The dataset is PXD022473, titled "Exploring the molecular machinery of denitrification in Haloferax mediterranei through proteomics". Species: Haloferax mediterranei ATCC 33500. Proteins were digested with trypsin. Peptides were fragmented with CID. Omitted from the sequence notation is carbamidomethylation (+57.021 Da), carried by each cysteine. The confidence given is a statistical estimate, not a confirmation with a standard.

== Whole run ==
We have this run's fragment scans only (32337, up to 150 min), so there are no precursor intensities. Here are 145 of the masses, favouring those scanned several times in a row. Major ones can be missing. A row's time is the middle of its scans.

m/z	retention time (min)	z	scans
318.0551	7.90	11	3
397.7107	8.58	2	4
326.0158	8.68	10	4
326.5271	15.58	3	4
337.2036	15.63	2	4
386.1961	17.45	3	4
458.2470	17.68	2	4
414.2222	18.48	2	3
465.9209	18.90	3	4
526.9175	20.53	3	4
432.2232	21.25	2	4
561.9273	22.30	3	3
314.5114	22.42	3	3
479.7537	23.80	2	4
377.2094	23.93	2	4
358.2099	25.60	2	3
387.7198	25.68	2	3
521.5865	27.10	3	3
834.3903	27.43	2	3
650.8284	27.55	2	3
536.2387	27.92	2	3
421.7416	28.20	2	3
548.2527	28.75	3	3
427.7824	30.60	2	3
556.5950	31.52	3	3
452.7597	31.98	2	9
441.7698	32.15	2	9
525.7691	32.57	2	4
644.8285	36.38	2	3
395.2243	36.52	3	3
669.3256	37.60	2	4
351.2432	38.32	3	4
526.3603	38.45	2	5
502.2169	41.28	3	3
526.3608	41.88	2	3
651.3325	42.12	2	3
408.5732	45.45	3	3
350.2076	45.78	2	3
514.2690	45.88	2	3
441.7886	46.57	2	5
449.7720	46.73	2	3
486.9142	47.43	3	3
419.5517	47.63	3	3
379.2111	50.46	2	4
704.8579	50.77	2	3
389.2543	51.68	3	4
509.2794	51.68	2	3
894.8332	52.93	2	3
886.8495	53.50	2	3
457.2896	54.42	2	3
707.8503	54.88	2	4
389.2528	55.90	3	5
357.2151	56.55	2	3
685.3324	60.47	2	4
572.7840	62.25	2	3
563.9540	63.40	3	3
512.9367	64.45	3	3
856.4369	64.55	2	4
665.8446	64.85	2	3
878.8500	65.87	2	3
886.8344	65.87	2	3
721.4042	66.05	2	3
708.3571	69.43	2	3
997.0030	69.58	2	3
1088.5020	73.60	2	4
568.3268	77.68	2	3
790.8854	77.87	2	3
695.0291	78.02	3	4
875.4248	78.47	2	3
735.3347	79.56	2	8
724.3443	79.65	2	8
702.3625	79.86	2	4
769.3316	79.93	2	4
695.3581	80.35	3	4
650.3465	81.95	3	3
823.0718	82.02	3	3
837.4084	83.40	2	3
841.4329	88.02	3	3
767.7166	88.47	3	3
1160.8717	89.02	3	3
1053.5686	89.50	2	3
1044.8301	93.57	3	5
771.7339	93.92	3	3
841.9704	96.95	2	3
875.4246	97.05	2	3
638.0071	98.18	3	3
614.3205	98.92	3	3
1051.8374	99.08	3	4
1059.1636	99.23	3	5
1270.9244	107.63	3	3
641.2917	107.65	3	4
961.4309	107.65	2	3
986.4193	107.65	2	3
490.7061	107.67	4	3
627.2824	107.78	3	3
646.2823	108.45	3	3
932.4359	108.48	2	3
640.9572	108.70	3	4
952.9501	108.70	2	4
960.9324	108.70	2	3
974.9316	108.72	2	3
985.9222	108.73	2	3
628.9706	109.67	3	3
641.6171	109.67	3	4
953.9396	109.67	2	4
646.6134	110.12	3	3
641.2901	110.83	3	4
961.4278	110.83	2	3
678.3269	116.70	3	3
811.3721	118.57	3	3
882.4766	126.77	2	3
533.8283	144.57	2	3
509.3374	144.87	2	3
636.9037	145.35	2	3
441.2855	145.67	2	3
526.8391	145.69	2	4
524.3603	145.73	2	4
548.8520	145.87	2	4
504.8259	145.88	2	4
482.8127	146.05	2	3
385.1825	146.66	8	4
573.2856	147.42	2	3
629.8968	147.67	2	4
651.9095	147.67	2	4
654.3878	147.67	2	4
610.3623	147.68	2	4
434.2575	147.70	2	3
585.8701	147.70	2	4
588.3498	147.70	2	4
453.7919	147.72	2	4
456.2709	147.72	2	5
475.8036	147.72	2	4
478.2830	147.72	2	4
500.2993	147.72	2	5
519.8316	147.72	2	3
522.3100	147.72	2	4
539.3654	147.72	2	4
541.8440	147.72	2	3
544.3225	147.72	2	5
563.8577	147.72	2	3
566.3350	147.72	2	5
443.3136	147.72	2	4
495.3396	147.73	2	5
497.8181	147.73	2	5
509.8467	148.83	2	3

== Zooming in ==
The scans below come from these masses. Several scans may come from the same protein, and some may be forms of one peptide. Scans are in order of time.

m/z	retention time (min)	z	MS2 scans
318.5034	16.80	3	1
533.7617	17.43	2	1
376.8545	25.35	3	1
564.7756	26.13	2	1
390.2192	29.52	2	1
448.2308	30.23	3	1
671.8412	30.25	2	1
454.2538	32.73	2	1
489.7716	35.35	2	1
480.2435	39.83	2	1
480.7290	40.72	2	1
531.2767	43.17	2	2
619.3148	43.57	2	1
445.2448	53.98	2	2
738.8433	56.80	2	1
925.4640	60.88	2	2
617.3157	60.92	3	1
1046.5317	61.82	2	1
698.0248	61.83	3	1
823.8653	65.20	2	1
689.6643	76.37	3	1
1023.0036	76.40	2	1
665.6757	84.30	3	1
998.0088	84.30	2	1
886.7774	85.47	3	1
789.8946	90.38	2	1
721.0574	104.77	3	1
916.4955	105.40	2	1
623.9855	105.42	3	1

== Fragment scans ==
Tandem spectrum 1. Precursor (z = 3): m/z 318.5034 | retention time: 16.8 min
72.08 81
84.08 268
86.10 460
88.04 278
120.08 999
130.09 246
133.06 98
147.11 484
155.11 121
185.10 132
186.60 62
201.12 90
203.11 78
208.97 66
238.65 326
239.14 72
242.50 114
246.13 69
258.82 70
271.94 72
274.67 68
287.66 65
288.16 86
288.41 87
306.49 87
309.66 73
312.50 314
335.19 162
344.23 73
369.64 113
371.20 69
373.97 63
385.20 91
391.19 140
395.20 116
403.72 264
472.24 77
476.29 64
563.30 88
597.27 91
Call: FKDLDSTK (prob. 0.95)
Source protein: Dipeptide/oligopeptide/nickel ABC transporter periplasmic substrate-binding protein (C439_05115, M0J317)
Fragment assignments:
imm. F 120.08
y1 147.11
imm. L/I 86.10
prec-H2O³⁺ 312.50
imm. D 88.04
imm. K-NH3 84.08
y7²⁺ 403.72
y1-NH3 130.09
y3 335.19
b3 391.19
y7-NH3²⁺ 395.20
y5 563.30
int KDLD 472.24

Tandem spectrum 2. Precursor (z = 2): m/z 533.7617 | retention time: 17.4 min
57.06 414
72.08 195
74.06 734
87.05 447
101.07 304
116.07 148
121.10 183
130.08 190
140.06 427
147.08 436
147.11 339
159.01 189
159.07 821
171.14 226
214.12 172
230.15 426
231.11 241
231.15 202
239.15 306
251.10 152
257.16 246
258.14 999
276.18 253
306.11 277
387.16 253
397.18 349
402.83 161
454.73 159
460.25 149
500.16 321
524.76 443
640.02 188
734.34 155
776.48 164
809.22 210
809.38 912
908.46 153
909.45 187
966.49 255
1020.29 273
Call: TGVGENYGAAK (prob. 0.90)
Source protein: Dipeptide/oligopeptide/nickel ABC transporter periplasmic substrate-binding protein (C439_05115, M0J317)
Fragment assignments:
b3 258.14
y8 809.38
b2 159.07
a1 74.06
prec-H2O²⁺ 524.76
a3 230.15
y1 147.11
imm. V 72.08
y1-NH3 130.08
int GVG 214.12
y9²⁺ 454.73
y7-H2O 734.34
y9 908.46

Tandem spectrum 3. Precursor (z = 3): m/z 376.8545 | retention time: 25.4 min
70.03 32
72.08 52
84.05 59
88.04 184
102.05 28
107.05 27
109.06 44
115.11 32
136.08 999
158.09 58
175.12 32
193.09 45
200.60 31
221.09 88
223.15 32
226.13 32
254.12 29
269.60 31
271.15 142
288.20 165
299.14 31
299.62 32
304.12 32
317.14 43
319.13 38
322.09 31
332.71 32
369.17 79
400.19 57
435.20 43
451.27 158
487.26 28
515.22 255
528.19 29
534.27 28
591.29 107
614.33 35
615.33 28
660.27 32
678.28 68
Call: RNEDYYLR (prob. 0.99)
Source protein: Dipeptide/oligopeptide/nickel ABC transporter periplasmic substrate-binding protein (C439_05115, M0J317)
Fragment assignments:
imm. Y 136.08
b4 515.22
imm. D 88.04
y2 288.20
y3 451.27
b2 271.15
b5 678.28
y1-NH3 158.09
b3 400.19
y4 614.33
b5-H2O 660.27
y1 175.12
y3²⁺ 226.13
b3²⁺ 200.60
b2-NH3 254.12

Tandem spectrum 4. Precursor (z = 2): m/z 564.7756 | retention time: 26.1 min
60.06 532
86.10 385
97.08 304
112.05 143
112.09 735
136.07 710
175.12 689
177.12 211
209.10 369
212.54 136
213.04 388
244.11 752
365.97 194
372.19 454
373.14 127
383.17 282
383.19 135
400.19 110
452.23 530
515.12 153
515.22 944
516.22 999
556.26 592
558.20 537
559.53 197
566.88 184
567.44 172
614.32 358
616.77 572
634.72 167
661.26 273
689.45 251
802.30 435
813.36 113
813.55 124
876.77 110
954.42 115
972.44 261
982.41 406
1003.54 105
Same neutral mass as scan 3, in a different charge state. The peaks in common include that scan's b3, b4, y1 and y4.
Call: RNEDYYLR (prob. 0.85)
Source protein: Dipeptide/oligopeptide/nickel ABC transporter periplasmic substrate-binding protein (C439_05115, M0J317)
Fragment assignments:
b4 515.22
imm. R-NH3 112.09
imm. Y 136.07
y1 175.12
prec-NH3²⁺ 556.26
a3 372.19
imm. L/I 86.10
y4 614.32
b3-NH3 383.17
b5-NH3 661.26
y7 972.44
b7 954.42
b3 400.19

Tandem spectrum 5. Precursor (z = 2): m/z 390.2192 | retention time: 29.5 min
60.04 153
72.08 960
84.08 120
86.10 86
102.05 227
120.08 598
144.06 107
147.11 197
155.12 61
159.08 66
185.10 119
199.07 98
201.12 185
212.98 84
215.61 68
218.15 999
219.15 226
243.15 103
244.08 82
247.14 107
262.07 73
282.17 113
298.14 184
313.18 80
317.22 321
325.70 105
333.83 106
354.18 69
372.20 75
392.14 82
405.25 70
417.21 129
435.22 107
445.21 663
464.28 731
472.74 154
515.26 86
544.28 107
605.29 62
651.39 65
Call: ESVFVAK (prob. 0.99)
Source protein: Dipeptide/oligopeptide/nickel ABC transporter periplasmic substrate-binding protein (C439_05115, M0J317)
Fragment assignments:
y2 218.15
imm. V 72.08
y4 464.28
b4-H2O 445.21
imm. F 120.08
y3 317.22
a1 102.05
y1 147.11
y2-NH3 201.12
b3-H2O 298.14
imm. K-NH3 84.08
b5-H2O 544.28
y6²⁺ 325.70
b2-H2O 199.07

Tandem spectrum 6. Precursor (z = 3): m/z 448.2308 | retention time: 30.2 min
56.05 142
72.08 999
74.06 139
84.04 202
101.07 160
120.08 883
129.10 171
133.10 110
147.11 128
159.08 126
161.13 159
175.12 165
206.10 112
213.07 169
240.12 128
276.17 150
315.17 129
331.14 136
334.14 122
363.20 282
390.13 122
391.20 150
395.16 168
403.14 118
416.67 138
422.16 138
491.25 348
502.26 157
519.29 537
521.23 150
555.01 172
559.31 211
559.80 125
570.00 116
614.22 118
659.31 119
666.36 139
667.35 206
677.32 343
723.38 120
Call: KYQVFGEQSTR (prob. 0.99)
Source protein: Dipeptide/oligopeptide/nickel ABC transporter periplasmic substrate-binding protein (C439_05115, M0J317)
Fragment assignments:
imm. V 72.08
imm. F 120.08
b4 519.29
y4 491.25
y6 677.32
y3 363.20
imm. E-H2O 84.04
imm. Q 101.07
b4-NH3 502.26
int YQV 391.20
y2 276.17
b5 666.36
int FGE 334.14
b6 723.38
y6-H2O 659.31

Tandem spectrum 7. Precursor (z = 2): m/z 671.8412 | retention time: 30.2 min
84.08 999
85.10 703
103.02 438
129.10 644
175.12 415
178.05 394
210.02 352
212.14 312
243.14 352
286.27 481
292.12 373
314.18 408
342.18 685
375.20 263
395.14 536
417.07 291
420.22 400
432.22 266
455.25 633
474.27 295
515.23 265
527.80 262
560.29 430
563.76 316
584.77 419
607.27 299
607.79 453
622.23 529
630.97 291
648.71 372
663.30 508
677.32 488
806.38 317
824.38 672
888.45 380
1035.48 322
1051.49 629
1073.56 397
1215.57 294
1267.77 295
Call: KYQVFGEQSTR (prob. 0.99)
Source protein: Dipeptide/oligopeptide/nickel ABC transporter periplasmic substrate-binding protein (C439_05115, M0J317)
Fragment assignments:
imm. K-NH3 84.08
y7 824.38
y6 677.32
y10²⁺ 607.79
y1 175.12
b3 420.22
y7-H2O 806.38

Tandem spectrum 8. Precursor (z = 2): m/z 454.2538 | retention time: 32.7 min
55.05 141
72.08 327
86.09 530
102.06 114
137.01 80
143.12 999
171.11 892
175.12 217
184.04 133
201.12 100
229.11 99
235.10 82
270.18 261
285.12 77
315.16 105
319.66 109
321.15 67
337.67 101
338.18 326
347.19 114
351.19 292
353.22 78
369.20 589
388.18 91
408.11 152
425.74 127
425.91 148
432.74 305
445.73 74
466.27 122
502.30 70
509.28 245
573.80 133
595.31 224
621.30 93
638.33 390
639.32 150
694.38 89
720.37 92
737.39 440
Call: GLVEK[+43.0058]YR (prob. 0.55)
Source protein: Dipeptide/oligopeptide/nickel ABC transporter periplasmic substrate-binding protein (C439_05115, M0J317), if the peptide is right
Fragment assignments:
a2 143.12
b2 171.11
y5²⁺ 369.20
imm. L/I 86.09
y5 737.39
y4 638.33
imm. V 72.08
y2 338.18
b3 270.18
y3 509.28
y1 175.12
y6²⁺ 425.74
imm. E 102.06
y4²⁺ 319.66
y4-NH3 621.30
y5-NH3 720.37
y2-NH3 321.15

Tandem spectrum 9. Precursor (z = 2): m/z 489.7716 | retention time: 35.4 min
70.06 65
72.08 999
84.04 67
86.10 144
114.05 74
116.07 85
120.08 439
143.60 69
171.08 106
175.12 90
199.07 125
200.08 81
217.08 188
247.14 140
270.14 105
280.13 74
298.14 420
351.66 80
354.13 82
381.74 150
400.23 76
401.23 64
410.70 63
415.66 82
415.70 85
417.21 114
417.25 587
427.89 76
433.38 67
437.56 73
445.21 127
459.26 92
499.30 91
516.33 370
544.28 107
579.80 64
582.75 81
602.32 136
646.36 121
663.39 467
Against scan 5, this peptide measures about 199.10 Da heavier. Moved by the same mass: that scan's y2 to 417.25 (y3 here), y3 to 516.33 (y4 here), y4 to 663.39 (y5 here).
Call: ESVFVAK[+43.0058]R (prob. 0.90)
Source protein: Dipeptide/oligopeptide/nickel ABC transporter periplasmic substrate-binding protein (C439_05115, M0J317)
Fragment assignments:
imm. V 72.08
y3 417.25
y5 663.39
imm. F 120.08
b3-H2O 298.14
y4 516.33
b2 217.08
y6²⁺ 381.74
int VF 247.14
b4-H2O 445.21
b2-H2O 199.07
y5-NH3 646.36
b5-H2O 544.28
y4-NH3 499.30
y1 175.12
y3-NH3 400.23
imm. E-H2O 84.04

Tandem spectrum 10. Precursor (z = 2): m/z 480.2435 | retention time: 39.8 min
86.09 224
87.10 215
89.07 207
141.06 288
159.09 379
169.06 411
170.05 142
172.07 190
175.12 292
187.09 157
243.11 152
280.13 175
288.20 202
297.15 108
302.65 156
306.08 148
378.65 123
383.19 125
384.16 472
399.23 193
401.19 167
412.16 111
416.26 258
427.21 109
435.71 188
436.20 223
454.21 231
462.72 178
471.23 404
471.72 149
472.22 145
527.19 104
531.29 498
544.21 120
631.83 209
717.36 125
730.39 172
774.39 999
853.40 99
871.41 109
Call: ANGWDQLR (prob. 0.90)
Source protein: Dipeptide/oligopeptide/nickel ABC transporter periplasmic substrate-binding protein (C439_05115, M0J317)
Fragment assignments:
y6 774.39
y4 531.29
b2-NH3 169.06
prec-H2O²⁺ 471.23
imm. W 159.09
y1 175.12
y3 416.26
imm. L/I 86.09
y7-NH3²⁺ 436.20
y2 288.20
y3-NH3 399.23
y7-H2O²⁺ 435.71
b3 243.11
prec-NH3²⁺ 471.72
y5 717.36
b5 544.21
b4-NH3 412.16
y7-NH3 871.41
b5-NH3 527.19

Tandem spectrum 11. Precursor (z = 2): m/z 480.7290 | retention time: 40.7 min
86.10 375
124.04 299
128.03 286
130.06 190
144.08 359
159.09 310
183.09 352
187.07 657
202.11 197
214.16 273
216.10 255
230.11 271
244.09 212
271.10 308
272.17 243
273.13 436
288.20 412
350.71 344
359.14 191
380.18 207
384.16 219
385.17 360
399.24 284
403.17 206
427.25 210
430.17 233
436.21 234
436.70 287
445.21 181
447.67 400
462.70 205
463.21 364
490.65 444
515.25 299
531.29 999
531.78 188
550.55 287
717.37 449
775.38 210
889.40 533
Relative to scan 10, the neutral mass is about 0.97 Da heavier. Shared peaks include that scan's y2, y4 and y5. Shifted by that mass: that scan's b3 to 244.09.
Call: AN[+0.9840]GWDQLR (prob. 0.95)
Source protein: Dipeptide/oligopeptide/nickel ABC transporter periplasmic substrate-binding protein (C439_05115, M0J317)
Fragment assignments:
y4 531.29
b2 187.07
y7 889.40
y5 717.37
y2 288.20
imm. L/I 86.10
imm. W 159.09
y7-NH3²⁺ 436.70
y3-NH3 399.24
a3 216.10
y7-H2O²⁺ 436.21
b4 430.17
b3 244.09
y7²⁺ 445.21

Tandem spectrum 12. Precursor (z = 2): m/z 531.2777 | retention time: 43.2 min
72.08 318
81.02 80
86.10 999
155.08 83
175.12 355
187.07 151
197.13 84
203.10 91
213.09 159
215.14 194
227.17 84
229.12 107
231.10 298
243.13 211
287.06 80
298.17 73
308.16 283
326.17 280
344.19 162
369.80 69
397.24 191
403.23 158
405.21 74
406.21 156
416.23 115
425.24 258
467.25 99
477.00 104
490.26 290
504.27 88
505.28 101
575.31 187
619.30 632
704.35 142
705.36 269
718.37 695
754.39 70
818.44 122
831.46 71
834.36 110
Call: ETIVESIDR (prob. 0.99)
Source protein: Dipeptide/oligopeptide/nickel ABC transporter periplasmic substrate-binding protein (C439_05115, M0J317)
Fragment assignments:
imm. L/I 86.10
y6 718.37
y5 619.30
y1 175.12
imm. V 72.08
b2 231.10
y4 490.26
b3-H2O 326.17
b4-H2O 425.24
int TI 215.14
b3 344.19
b2-H2O 213.09
y3 403.23
y7²⁺ 416.23
int VE 229.12
a2 203.10
int TI-H2O 197.13
y7 831.46
b7-H2O 754.39

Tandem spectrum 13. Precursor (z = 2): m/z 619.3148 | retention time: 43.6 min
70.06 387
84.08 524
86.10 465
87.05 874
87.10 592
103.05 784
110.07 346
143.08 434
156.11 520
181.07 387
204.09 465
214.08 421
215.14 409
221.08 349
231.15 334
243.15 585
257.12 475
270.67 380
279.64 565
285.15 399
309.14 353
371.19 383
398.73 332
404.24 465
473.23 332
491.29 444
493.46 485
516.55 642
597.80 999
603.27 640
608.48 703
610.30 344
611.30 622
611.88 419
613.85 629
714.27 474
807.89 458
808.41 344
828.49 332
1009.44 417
Call: not identified

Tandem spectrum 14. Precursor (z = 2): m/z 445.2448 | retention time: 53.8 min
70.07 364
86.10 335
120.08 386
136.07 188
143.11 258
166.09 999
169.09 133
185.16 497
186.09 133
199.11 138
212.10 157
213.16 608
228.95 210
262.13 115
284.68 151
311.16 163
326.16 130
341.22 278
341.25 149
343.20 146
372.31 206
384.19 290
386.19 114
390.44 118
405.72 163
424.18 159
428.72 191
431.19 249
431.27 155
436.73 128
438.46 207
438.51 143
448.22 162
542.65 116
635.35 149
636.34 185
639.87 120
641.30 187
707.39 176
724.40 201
Call: VIQTPNAF (prob. 0.95)
Source protein: Dipeptide/oligopeptide/nickel ABC transporter periplasmic substrate-binding protein (C439_05115, M0J317)
Fragment assignments:
y1 166.09
b2 213.16
a2 185.16
imm. F 120.08
imm. P 70.07
imm. L/I 86.10
int TPNA 384.19
b3 341.22
y4-NH3 431.19
b7 724.40
b6-NH3 636.34
y4 448.22
int PN 212.10
b6-H2O 635.35
prec-NH3²⁺ 436.73

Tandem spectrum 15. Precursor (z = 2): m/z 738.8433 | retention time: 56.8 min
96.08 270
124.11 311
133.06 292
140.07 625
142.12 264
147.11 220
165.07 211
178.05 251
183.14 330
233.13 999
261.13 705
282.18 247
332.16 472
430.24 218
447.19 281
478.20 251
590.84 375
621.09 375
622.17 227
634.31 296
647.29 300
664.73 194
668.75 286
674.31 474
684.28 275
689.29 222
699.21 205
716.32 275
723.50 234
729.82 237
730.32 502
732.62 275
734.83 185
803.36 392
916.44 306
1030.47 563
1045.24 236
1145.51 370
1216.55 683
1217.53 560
Call: M[+15.9949]LADNLSGDYSFK (prob. 0.90)
Source protein: Dipeptide/oligopeptide/nickel ABC transporter periplasmic substrate-binding protein (C439_05115, M0J317)
Fragment assignments:
a2 233.13
b2 261.13
y11 1216.55
y9 1030.47
prec-NH3²⁺ 730.32
b6 674.31
b3 332.16
y7 803.36
y10 1145.51
y8 916.44
b4 447.19
y6 716.32
prec-H2O²⁺ 729.82
y1 147.11

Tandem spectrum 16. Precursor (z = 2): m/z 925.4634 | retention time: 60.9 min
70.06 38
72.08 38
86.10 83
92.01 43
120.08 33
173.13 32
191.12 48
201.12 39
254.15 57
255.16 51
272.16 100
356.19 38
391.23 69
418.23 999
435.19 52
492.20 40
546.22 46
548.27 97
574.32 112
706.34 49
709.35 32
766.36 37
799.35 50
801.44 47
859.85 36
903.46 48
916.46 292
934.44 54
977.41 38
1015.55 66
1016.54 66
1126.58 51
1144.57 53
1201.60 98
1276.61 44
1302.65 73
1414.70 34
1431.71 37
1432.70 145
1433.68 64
Call: LSAFETGEVDQVGVPSSK (prob. 0.99)
Source protein: Dipeptide/oligopeptide/nickel ABC transporter periplasmic substrate-binding protein (C439_05115, M0J317)
Fragment assignments:
y4 418.23
y9 916.46
b14 1432.70
y6 574.32
b3 272.16
y12 1201.60
b5 548.27
imm. L/I 86.10
y13 1302.65
y10 1015.55
b3-H2O 254.15
b9 934.44
y11 1144.57
int SAFE 435.19
y11-H2O 1126.58
b7 706.34
y8 801.44
b12 1276.61
b2 201.12
imm. P 70.06
imm. V 72.08
y14 1431.71
b14-H2O 1414.70
imm. F 120.08
a2 173.13

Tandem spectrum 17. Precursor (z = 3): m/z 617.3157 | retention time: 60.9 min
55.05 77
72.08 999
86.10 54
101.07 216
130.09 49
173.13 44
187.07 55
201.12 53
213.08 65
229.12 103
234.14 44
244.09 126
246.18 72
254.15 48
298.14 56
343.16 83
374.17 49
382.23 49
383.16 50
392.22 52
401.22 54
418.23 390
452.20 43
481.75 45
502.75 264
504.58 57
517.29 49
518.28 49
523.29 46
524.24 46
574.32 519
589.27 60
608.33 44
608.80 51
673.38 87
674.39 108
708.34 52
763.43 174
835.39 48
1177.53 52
Same neutral mass as scan 16, in a different charge state and at about the same time. The peaks in common include scan 16's b2, y4 and y6.
Call: LSAFETGEVDQVGVPSSK (prob. 0.90)
Source protein: Dipeptide/oligopeptide/nickel ABC transporter periplasmic substrate-binding protein (C439_05115, M0J317)
Fragment assignments:
imm. V 72.08
y6 574.32
y4 418.23
imm. Q 101.07
int DQ 244.09
int EV 229.12
y7 673.38
int VDQ 343.16
int GE 187.07
imm. L/I 86.10
y8²⁺ 401.22
b2 201.12
b11 1177.53
y8-H2O²⁺ 392.22
y1-NH3 130.09
b3-H2O 254.15
b8 835.39
y2 234.14
a2 173.13

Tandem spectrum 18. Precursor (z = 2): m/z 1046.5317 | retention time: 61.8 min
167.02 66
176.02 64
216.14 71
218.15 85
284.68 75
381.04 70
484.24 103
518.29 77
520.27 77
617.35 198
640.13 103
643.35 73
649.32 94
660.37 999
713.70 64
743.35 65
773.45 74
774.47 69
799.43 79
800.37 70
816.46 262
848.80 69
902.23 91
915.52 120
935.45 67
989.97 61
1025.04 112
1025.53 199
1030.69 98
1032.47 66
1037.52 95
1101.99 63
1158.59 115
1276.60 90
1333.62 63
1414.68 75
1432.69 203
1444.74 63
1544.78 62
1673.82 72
Call: LSAFETGEVDQVGVPSSK[+43.0058]AK (prob. 0.40)
Source protein: Dipeptide/oligopeptide/nickel ABC transporter periplasmic substrate-binding protein (C439_05115, M0J317), if the peptide is right
Fragment assignments:
y6 660.37
y8 816.46
b14 1432.69
y9 915.52
y11 1158.59
prec-H2O²⁺ 1037.52
b6 649.32
b12 1276.60
y2 218.15
y8-NH3 799.43
b14-H2O 1414.68
y6-NH3 643.35
y16 1673.82
b13 1333.62
y15 1544.78

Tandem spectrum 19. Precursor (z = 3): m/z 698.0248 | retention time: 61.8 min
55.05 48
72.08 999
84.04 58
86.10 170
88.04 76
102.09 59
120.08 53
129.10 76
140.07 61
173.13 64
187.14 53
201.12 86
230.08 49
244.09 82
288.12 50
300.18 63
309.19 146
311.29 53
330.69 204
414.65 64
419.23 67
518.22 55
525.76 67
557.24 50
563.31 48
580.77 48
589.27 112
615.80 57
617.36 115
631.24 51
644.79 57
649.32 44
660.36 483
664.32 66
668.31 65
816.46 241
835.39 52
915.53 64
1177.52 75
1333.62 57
Call: LSAFETGEVDQVGVPSSK[+43.0058]AK (prob. 0.40)
Source protein: Dipeptide/oligopeptide/nickel ABC transporter periplasmic substrate-binding protein (C439_05115, M0J317), if the peptide is right
Fragment assignments:
imm. V 72.08
y6 660.36
y8 816.46
y6²⁺ 330.69
imm. L/I 86.10
b2 201.12
int DQ 244.09
imm. D 88.04
y1-H2O 129.10
b11 1177.52
b4 419.23
y9 915.53
a2 173.13
imm. E-H2O 84.04
b13 1333.62
imm. F 120.08
b8 835.39
int ETG 288.12
y5 563.31
b6 649.32

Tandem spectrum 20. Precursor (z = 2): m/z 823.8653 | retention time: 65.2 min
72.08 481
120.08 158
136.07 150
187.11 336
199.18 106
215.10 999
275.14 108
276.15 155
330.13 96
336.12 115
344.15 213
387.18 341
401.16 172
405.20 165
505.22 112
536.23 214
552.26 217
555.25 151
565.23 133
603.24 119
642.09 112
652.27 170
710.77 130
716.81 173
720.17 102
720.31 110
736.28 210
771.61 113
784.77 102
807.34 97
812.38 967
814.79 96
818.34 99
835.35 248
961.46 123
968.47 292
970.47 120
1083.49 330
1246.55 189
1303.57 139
Call: DVEGYDGVPYFEEK (prob. 0.99)
Source protein: Dipeptide/oligopeptide/nickel ABC transporter periplasmic substrate-binding protein (C439_05115, M0J317)
Fragment assignments:
b2 215.10
y6 812.38
imm. V 72.08
y3-H2O 387.18
a2 187.11
y9 1083.49
y8 968.47
b8 835.35
y4 552.26
b3 344.15
b7 736.28
y10 1246.55
y12²⁺ 716.81
b4 401.16
y3 405.20
imm. F 120.08
imm. Y 136.07
y11 1303.57
int GYD 336.12
a8 807.34

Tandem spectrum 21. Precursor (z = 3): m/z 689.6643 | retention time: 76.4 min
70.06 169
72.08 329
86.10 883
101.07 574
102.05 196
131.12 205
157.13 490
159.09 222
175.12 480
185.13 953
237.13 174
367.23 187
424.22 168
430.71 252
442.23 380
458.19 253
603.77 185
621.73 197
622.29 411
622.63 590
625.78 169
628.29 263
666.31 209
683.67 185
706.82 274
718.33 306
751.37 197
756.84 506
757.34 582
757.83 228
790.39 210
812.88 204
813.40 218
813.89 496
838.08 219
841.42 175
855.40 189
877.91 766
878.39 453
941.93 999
Call: none found

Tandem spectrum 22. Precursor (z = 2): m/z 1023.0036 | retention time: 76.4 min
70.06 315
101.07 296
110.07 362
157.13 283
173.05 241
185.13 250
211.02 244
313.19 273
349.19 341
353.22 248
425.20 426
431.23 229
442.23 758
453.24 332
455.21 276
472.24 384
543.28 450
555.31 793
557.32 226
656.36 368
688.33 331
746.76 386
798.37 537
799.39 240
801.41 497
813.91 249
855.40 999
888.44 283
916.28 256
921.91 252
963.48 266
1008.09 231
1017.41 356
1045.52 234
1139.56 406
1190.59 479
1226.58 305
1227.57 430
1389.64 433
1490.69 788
Call: AIQEITYSGNLGPYTFDR (prob. 0.99)
Source protein: Dipeptide/oligopeptide/nickel ABC transporter periplasmic substrate-binding protein (C439_05115, M0J317)
Fragment assignments:
y7 855.40
b5 555.31
y13 1490.69
b4 442.23
y6 798.37
b7-H2O 801.41
b11 1190.59
y12 1389.64
b4-NH3 425.20
y10 1139.56
int QEIT 472.24
b6 656.36
imm. P 70.06
y11 1226.58
imm. Q 101.07
b8-H2O 888.44
a2 157.13
b3 313.19
b9 963.48
b2 185.13

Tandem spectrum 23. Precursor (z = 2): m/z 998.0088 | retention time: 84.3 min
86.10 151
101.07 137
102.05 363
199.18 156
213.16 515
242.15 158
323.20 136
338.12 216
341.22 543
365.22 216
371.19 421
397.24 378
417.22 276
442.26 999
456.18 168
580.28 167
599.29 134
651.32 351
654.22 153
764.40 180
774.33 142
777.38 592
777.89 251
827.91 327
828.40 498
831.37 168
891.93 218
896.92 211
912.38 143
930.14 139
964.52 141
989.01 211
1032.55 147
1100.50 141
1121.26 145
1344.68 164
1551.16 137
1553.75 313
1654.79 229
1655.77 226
Against scan 14, this peptide measures about 1105.53 Da heavier. The peaks in common include that scan's b2 and b3. Shifted by that mass: scan 14's y4 to 1553.75 (y13 here).
Call: VIQTPNAFCSILAYNQR (prob. 0.99)
Source protein: Dipeptide/oligopeptide/nickel ABC transporter periplasmic substrate-binding protein (C439_05115, M0J317)
Fragment assignments:
b4 442.26
y13²⁺ 777.38
b3 341.22
b2 213.16
y5 651.32
y14²⁺ 827.91
y13 1553.75
y3 417.22
y14 1654.79
y15²⁺ 891.93
prec-H2O²⁺ 989.01
y6 764.40
y4 580.28
b12 1344.68
int IQ 242.15
imm. L/I 86.10
y8 964.52
b10-H2O 1100.50
imm. Q 101.07
b3-H2O 323.20

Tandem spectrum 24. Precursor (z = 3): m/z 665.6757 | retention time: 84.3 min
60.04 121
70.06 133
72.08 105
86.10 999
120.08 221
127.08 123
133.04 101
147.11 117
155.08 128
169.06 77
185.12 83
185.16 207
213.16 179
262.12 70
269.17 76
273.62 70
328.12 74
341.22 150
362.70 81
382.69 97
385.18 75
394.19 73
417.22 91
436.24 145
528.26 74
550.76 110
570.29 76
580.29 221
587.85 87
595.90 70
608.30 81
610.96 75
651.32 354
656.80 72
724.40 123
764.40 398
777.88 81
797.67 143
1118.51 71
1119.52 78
Same neutral mass as scan 23, at another charge and at about the same time. The peaks in common include scan 23's b2, b3, y3, y4, y5 and y6.
Call: VIQTPNAFCSILAYNQR (prob. 0.99)
Source protein: Dipeptide/oligopeptide/nickel ABC transporter periplasmic substrate-binding protein (C439_05115, M0J317)
Fragment assignments:
imm. L/I 86.10
y6 764.40
y5 651.32
imm. F 120.08
y4 580.29
a2 185.16
b2 213.16
b3 341.22
imm. P 70.06
b7 724.40
imm. S 60.04
imm. V 72.08
imm. C(cam) 133.04
y3 417.22
b10 iso1 1119.52
b10 1118.51

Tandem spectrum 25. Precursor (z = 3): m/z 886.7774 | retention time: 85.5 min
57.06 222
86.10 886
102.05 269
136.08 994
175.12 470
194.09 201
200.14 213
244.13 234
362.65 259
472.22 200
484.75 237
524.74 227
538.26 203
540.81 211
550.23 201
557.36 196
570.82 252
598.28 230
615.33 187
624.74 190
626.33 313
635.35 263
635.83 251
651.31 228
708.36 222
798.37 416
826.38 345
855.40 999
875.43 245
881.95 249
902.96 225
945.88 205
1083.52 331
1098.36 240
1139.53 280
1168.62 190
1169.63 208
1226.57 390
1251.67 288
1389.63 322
Call: LNQSK[+43.0058]AIQEITYSGNLGPYTFDR (prob. 0.30) / [+43.0058]-LNQSKAIQEITYSGNLGPYTFDR (prob. 0.05)
Source protein: Dipeptide/oligopeptide/nickel ABC transporter periplasmic substrate-binding protein (C439_05115, M0J317), if the peptide is right
Fragment assignments, taking the likeliest candidate:
y7 855.40
imm. Y 136.08
imm. L/I 86.10
y1 175.12
y6 798.37
y11 1226.57
y12 1389.63
b11-H2O²⁺ 626.33
b11-H2O 1251.67
y10 1139.53
imm. E 102.05
b11²⁺ 635.35
y8²⁺ 484.75
b12-NH3²⁺ 708.36
a2 200.14
y4 538.26
b10 1168.62

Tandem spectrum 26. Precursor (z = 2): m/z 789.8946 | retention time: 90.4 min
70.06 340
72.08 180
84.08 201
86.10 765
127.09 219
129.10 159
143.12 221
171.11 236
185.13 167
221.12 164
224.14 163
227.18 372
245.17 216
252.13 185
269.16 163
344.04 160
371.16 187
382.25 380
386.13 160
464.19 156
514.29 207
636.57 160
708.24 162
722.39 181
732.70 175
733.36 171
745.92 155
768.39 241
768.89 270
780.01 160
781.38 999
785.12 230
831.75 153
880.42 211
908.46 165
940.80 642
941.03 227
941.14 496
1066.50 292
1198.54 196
Call: no confident match

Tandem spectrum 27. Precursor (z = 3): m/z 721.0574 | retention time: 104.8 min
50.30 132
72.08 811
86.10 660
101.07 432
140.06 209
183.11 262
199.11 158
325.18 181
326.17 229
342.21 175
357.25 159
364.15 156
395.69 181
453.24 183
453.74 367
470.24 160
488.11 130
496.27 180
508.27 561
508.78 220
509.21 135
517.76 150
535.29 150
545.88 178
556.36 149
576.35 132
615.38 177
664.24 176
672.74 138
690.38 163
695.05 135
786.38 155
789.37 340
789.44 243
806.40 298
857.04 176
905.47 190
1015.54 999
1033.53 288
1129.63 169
Call: TGK[+43.0058]LSFEVQLPEVDPAFIK (prob. 0.20) / [+43.0058]-TGKLSFEVQLPEVDPAFIK (prob. 0.10)
Source protein: Dipeptide/oligopeptide/nickel ABC transporter periplasmic substrate-binding protein (C439_05115, M0J317), if the peptide is right
Fragment assignments, taking the likeliest candidate:
y9 1015.54
imm. V 72.08
imm. L/I 86.10
y9²⁺ 508.27
imm. Q 101.07
b7-NH3 789.37
b7 806.40
b9 1033.53
y7 789.44
int PEV 326.17
b8 905.47
b8²⁺ 453.24
int GK[+43.0058]L 342.21
y6 690.38
int SFE 364.15

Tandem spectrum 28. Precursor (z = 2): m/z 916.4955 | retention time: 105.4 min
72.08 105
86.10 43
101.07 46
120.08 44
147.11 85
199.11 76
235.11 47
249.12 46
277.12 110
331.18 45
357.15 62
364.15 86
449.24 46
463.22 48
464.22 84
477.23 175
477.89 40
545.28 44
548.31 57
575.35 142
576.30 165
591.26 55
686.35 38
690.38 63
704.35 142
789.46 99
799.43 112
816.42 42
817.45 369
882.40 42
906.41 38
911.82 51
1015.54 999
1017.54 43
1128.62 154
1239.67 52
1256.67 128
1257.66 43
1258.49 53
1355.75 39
Call: LSFEVQLPEVDPAFIK (prob. 0.99)
Source protein: Dipeptide/oligopeptide/nickel ABC transporter periplasmic substrate-binding protein (C439_05115, M0J317)
Fragment assignments:
y9 1015.54
b7 817.45
b4 477.23
b5 576.30
y10 1128.62
b6 704.35
y5 575.35
y11 1256.67
b7-H2O 799.43
int FE 277.12
imm. V 72.08
y7 789.46
y1 147.11
y6 690.38
a5 548.31
y11-NH3 1239.67
a4 449.24
imm. Q 101.07
int FE-CO 249.12
imm. F 120.08
b11 1257.66
imm. L/I 86.10
y12 1355.75
b6-H2O 686.35

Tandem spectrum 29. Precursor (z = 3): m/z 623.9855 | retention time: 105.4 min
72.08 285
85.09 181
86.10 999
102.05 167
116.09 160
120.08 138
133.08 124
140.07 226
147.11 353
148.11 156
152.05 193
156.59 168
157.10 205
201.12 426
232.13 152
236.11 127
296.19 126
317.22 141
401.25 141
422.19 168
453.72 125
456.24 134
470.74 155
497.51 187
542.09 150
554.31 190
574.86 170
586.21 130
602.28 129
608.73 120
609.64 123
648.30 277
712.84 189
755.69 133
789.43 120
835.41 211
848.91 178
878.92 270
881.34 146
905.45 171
Call: no peptide assigned

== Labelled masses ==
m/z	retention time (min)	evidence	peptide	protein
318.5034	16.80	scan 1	FKDLDSTK	Dipeptide/oligopeptide/nickel ABC transporter periplasmic substrate-binding protein (M0J317)
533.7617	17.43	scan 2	TGVGENYGAAK	Dipeptide/oligopeptide/nickel ABC transporter periplasmic substrate-binding protein (M0J317)
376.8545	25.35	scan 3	RNEDYYLR	Dipeptide/oligopeptide/nickel ABC transporter periplasmic substrate-binding protein (M0J317)
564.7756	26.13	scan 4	RNEDYYLR	Dipeptide/oligopeptide/nickel ABC transporter periplasmic substrate-binding protein (M0J317)
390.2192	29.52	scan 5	ESVFVAK	Dipeptide/oligopeptide/nickel ABC transporter periplasmic substrate-binding protein (M0J317)
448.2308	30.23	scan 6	KYQVFGEQSTR	Dipeptide/oligopeptide/nickel ABC transporter periplasmic substrate-binding protein (M0J317)
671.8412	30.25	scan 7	KYQVFGEQSTR	Dipeptide/oligopeptide/nickel ABC transporter periplasmic substrate-binding protein (M0J317)
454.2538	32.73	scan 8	GLVEK[+43.0058]YR (uncertain)	Dipeptide/oligopeptide/nickel ABC transporter periplasmic substrate-binding protein (M0J317), if the peptide is right
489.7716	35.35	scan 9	ESVFVAK[+43.0058]R	Dipeptide/oligopeptide/nickel ABC transporter periplasmic substrate-binding protein (M0J317)
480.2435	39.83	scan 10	ANGWDQLR	Dipeptide/oligopeptide/nickel ABC transporter periplasmic substrate-binding protein (M0J317)
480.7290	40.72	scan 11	AN[+0.9840]GWDQLR	Dipeptide/oligopeptide/nickel ABC transporter periplasmic substrate-binding protein (M0J317)
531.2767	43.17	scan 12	ETIVESIDR	Dipeptide/oligopeptide/nickel ABC transporter periplasmic substrate-binding protein (M0J317)
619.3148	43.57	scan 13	not assigned	-
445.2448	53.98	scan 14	VIQTPNAF	Dipeptide/oligopeptide/nickel ABC transporter periplasmic substrate-binding protein (M0J317)
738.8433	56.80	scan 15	M[+15.9949]LADNLSGDYSFK	Dipeptide/oligopeptide/nickel ABC transporter periplasmic substrate-binding protein (M0J317)
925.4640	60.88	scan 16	LSAFETGEVDQVGVPSSK	Dipeptide/oligopeptide/nickel ABC transporter periplasmic substrate-binding protein (M0J317)
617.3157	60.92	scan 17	LSAFETGEVDQVGVPSSK	Dipeptide/oligopeptide/nickel ABC transporter periplasmic substrate-binding protein (M0J317)
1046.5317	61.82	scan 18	LSAFETGEVDQVGVPSSK[+43.0058]AK (only a guess)	Dipeptide/oligopeptide/nickel ABC transporter periplasmic substrate-binding protein (M0J317), if the peptide is right
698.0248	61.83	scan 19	LSAFETGEVDQVGVPSSK[+43.0058]AK (only a guess)	Dipeptide/oligopeptide/nickel ABC transporter periplasmic substrate-binding protein (M0J317), if the peptide is right
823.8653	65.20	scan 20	DVEGYDGVPYFEEK	Dipeptide/oligopeptide/nickel ABC transporter periplasmic substrate-binding protein (M0J317)
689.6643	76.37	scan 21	not assigned	-
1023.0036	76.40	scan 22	AIQEITYSGNLGPYTFDR	Dipeptide/oligopeptide/nickel ABC transporter periplasmic substrate-binding protein (M0J317)
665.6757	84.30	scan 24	VIQTPNAFCSILAYNQR	Dipeptide/oligopeptide/nickel ABC transporter periplasmic substrate-binding protein (M0J317)
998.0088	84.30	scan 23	VIQTPNAFCSILAYNQR	Dipeptide/oligopeptide/nickel ABC transporter periplasmic substrate-binding protein (M0J317)
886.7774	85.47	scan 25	LNQSK[+43.0058]AIQEITYSGNLGPYTFDR (only a guess)	Dipeptide/oligopeptide/nickel ABC transporter periplasmic substrate-binding protein (M0J317), if the peptide is right
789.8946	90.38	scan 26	not assigned	-
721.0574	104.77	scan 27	TGK[+43.0058]LSFEVQLPEVDPAFIK (only a guess)	Dipeptide/oligopeptide/nickel ABC transporter periplasmic substrate-binding protein (M0J317), if the peptide is right
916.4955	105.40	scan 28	LSFEVQLPEVDPAFIK	Dipeptide/oligopeptide/nickel ABC transporter periplasmic substrate-binding protein (M0J317)
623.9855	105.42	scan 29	not assigned	-

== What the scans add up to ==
- Scans 1, 2, 3, 4, 5, 6, 7, 9, 10, 11, 12, 14, 15, 16, 17, 20, 22, 23, 24 and 28: 15 peptides of Dipeptide/oligopeptide/nickel ABC transporter periplasmic substrate-binding protein (C439_05115, M0J317). These scans cover residues 368-383, 416-433, 437-494, 498-530, 545-553, 578-588 and 592-604 of its 604 residues. Scans 8, 18, 19, 25 and 27 may belong here too.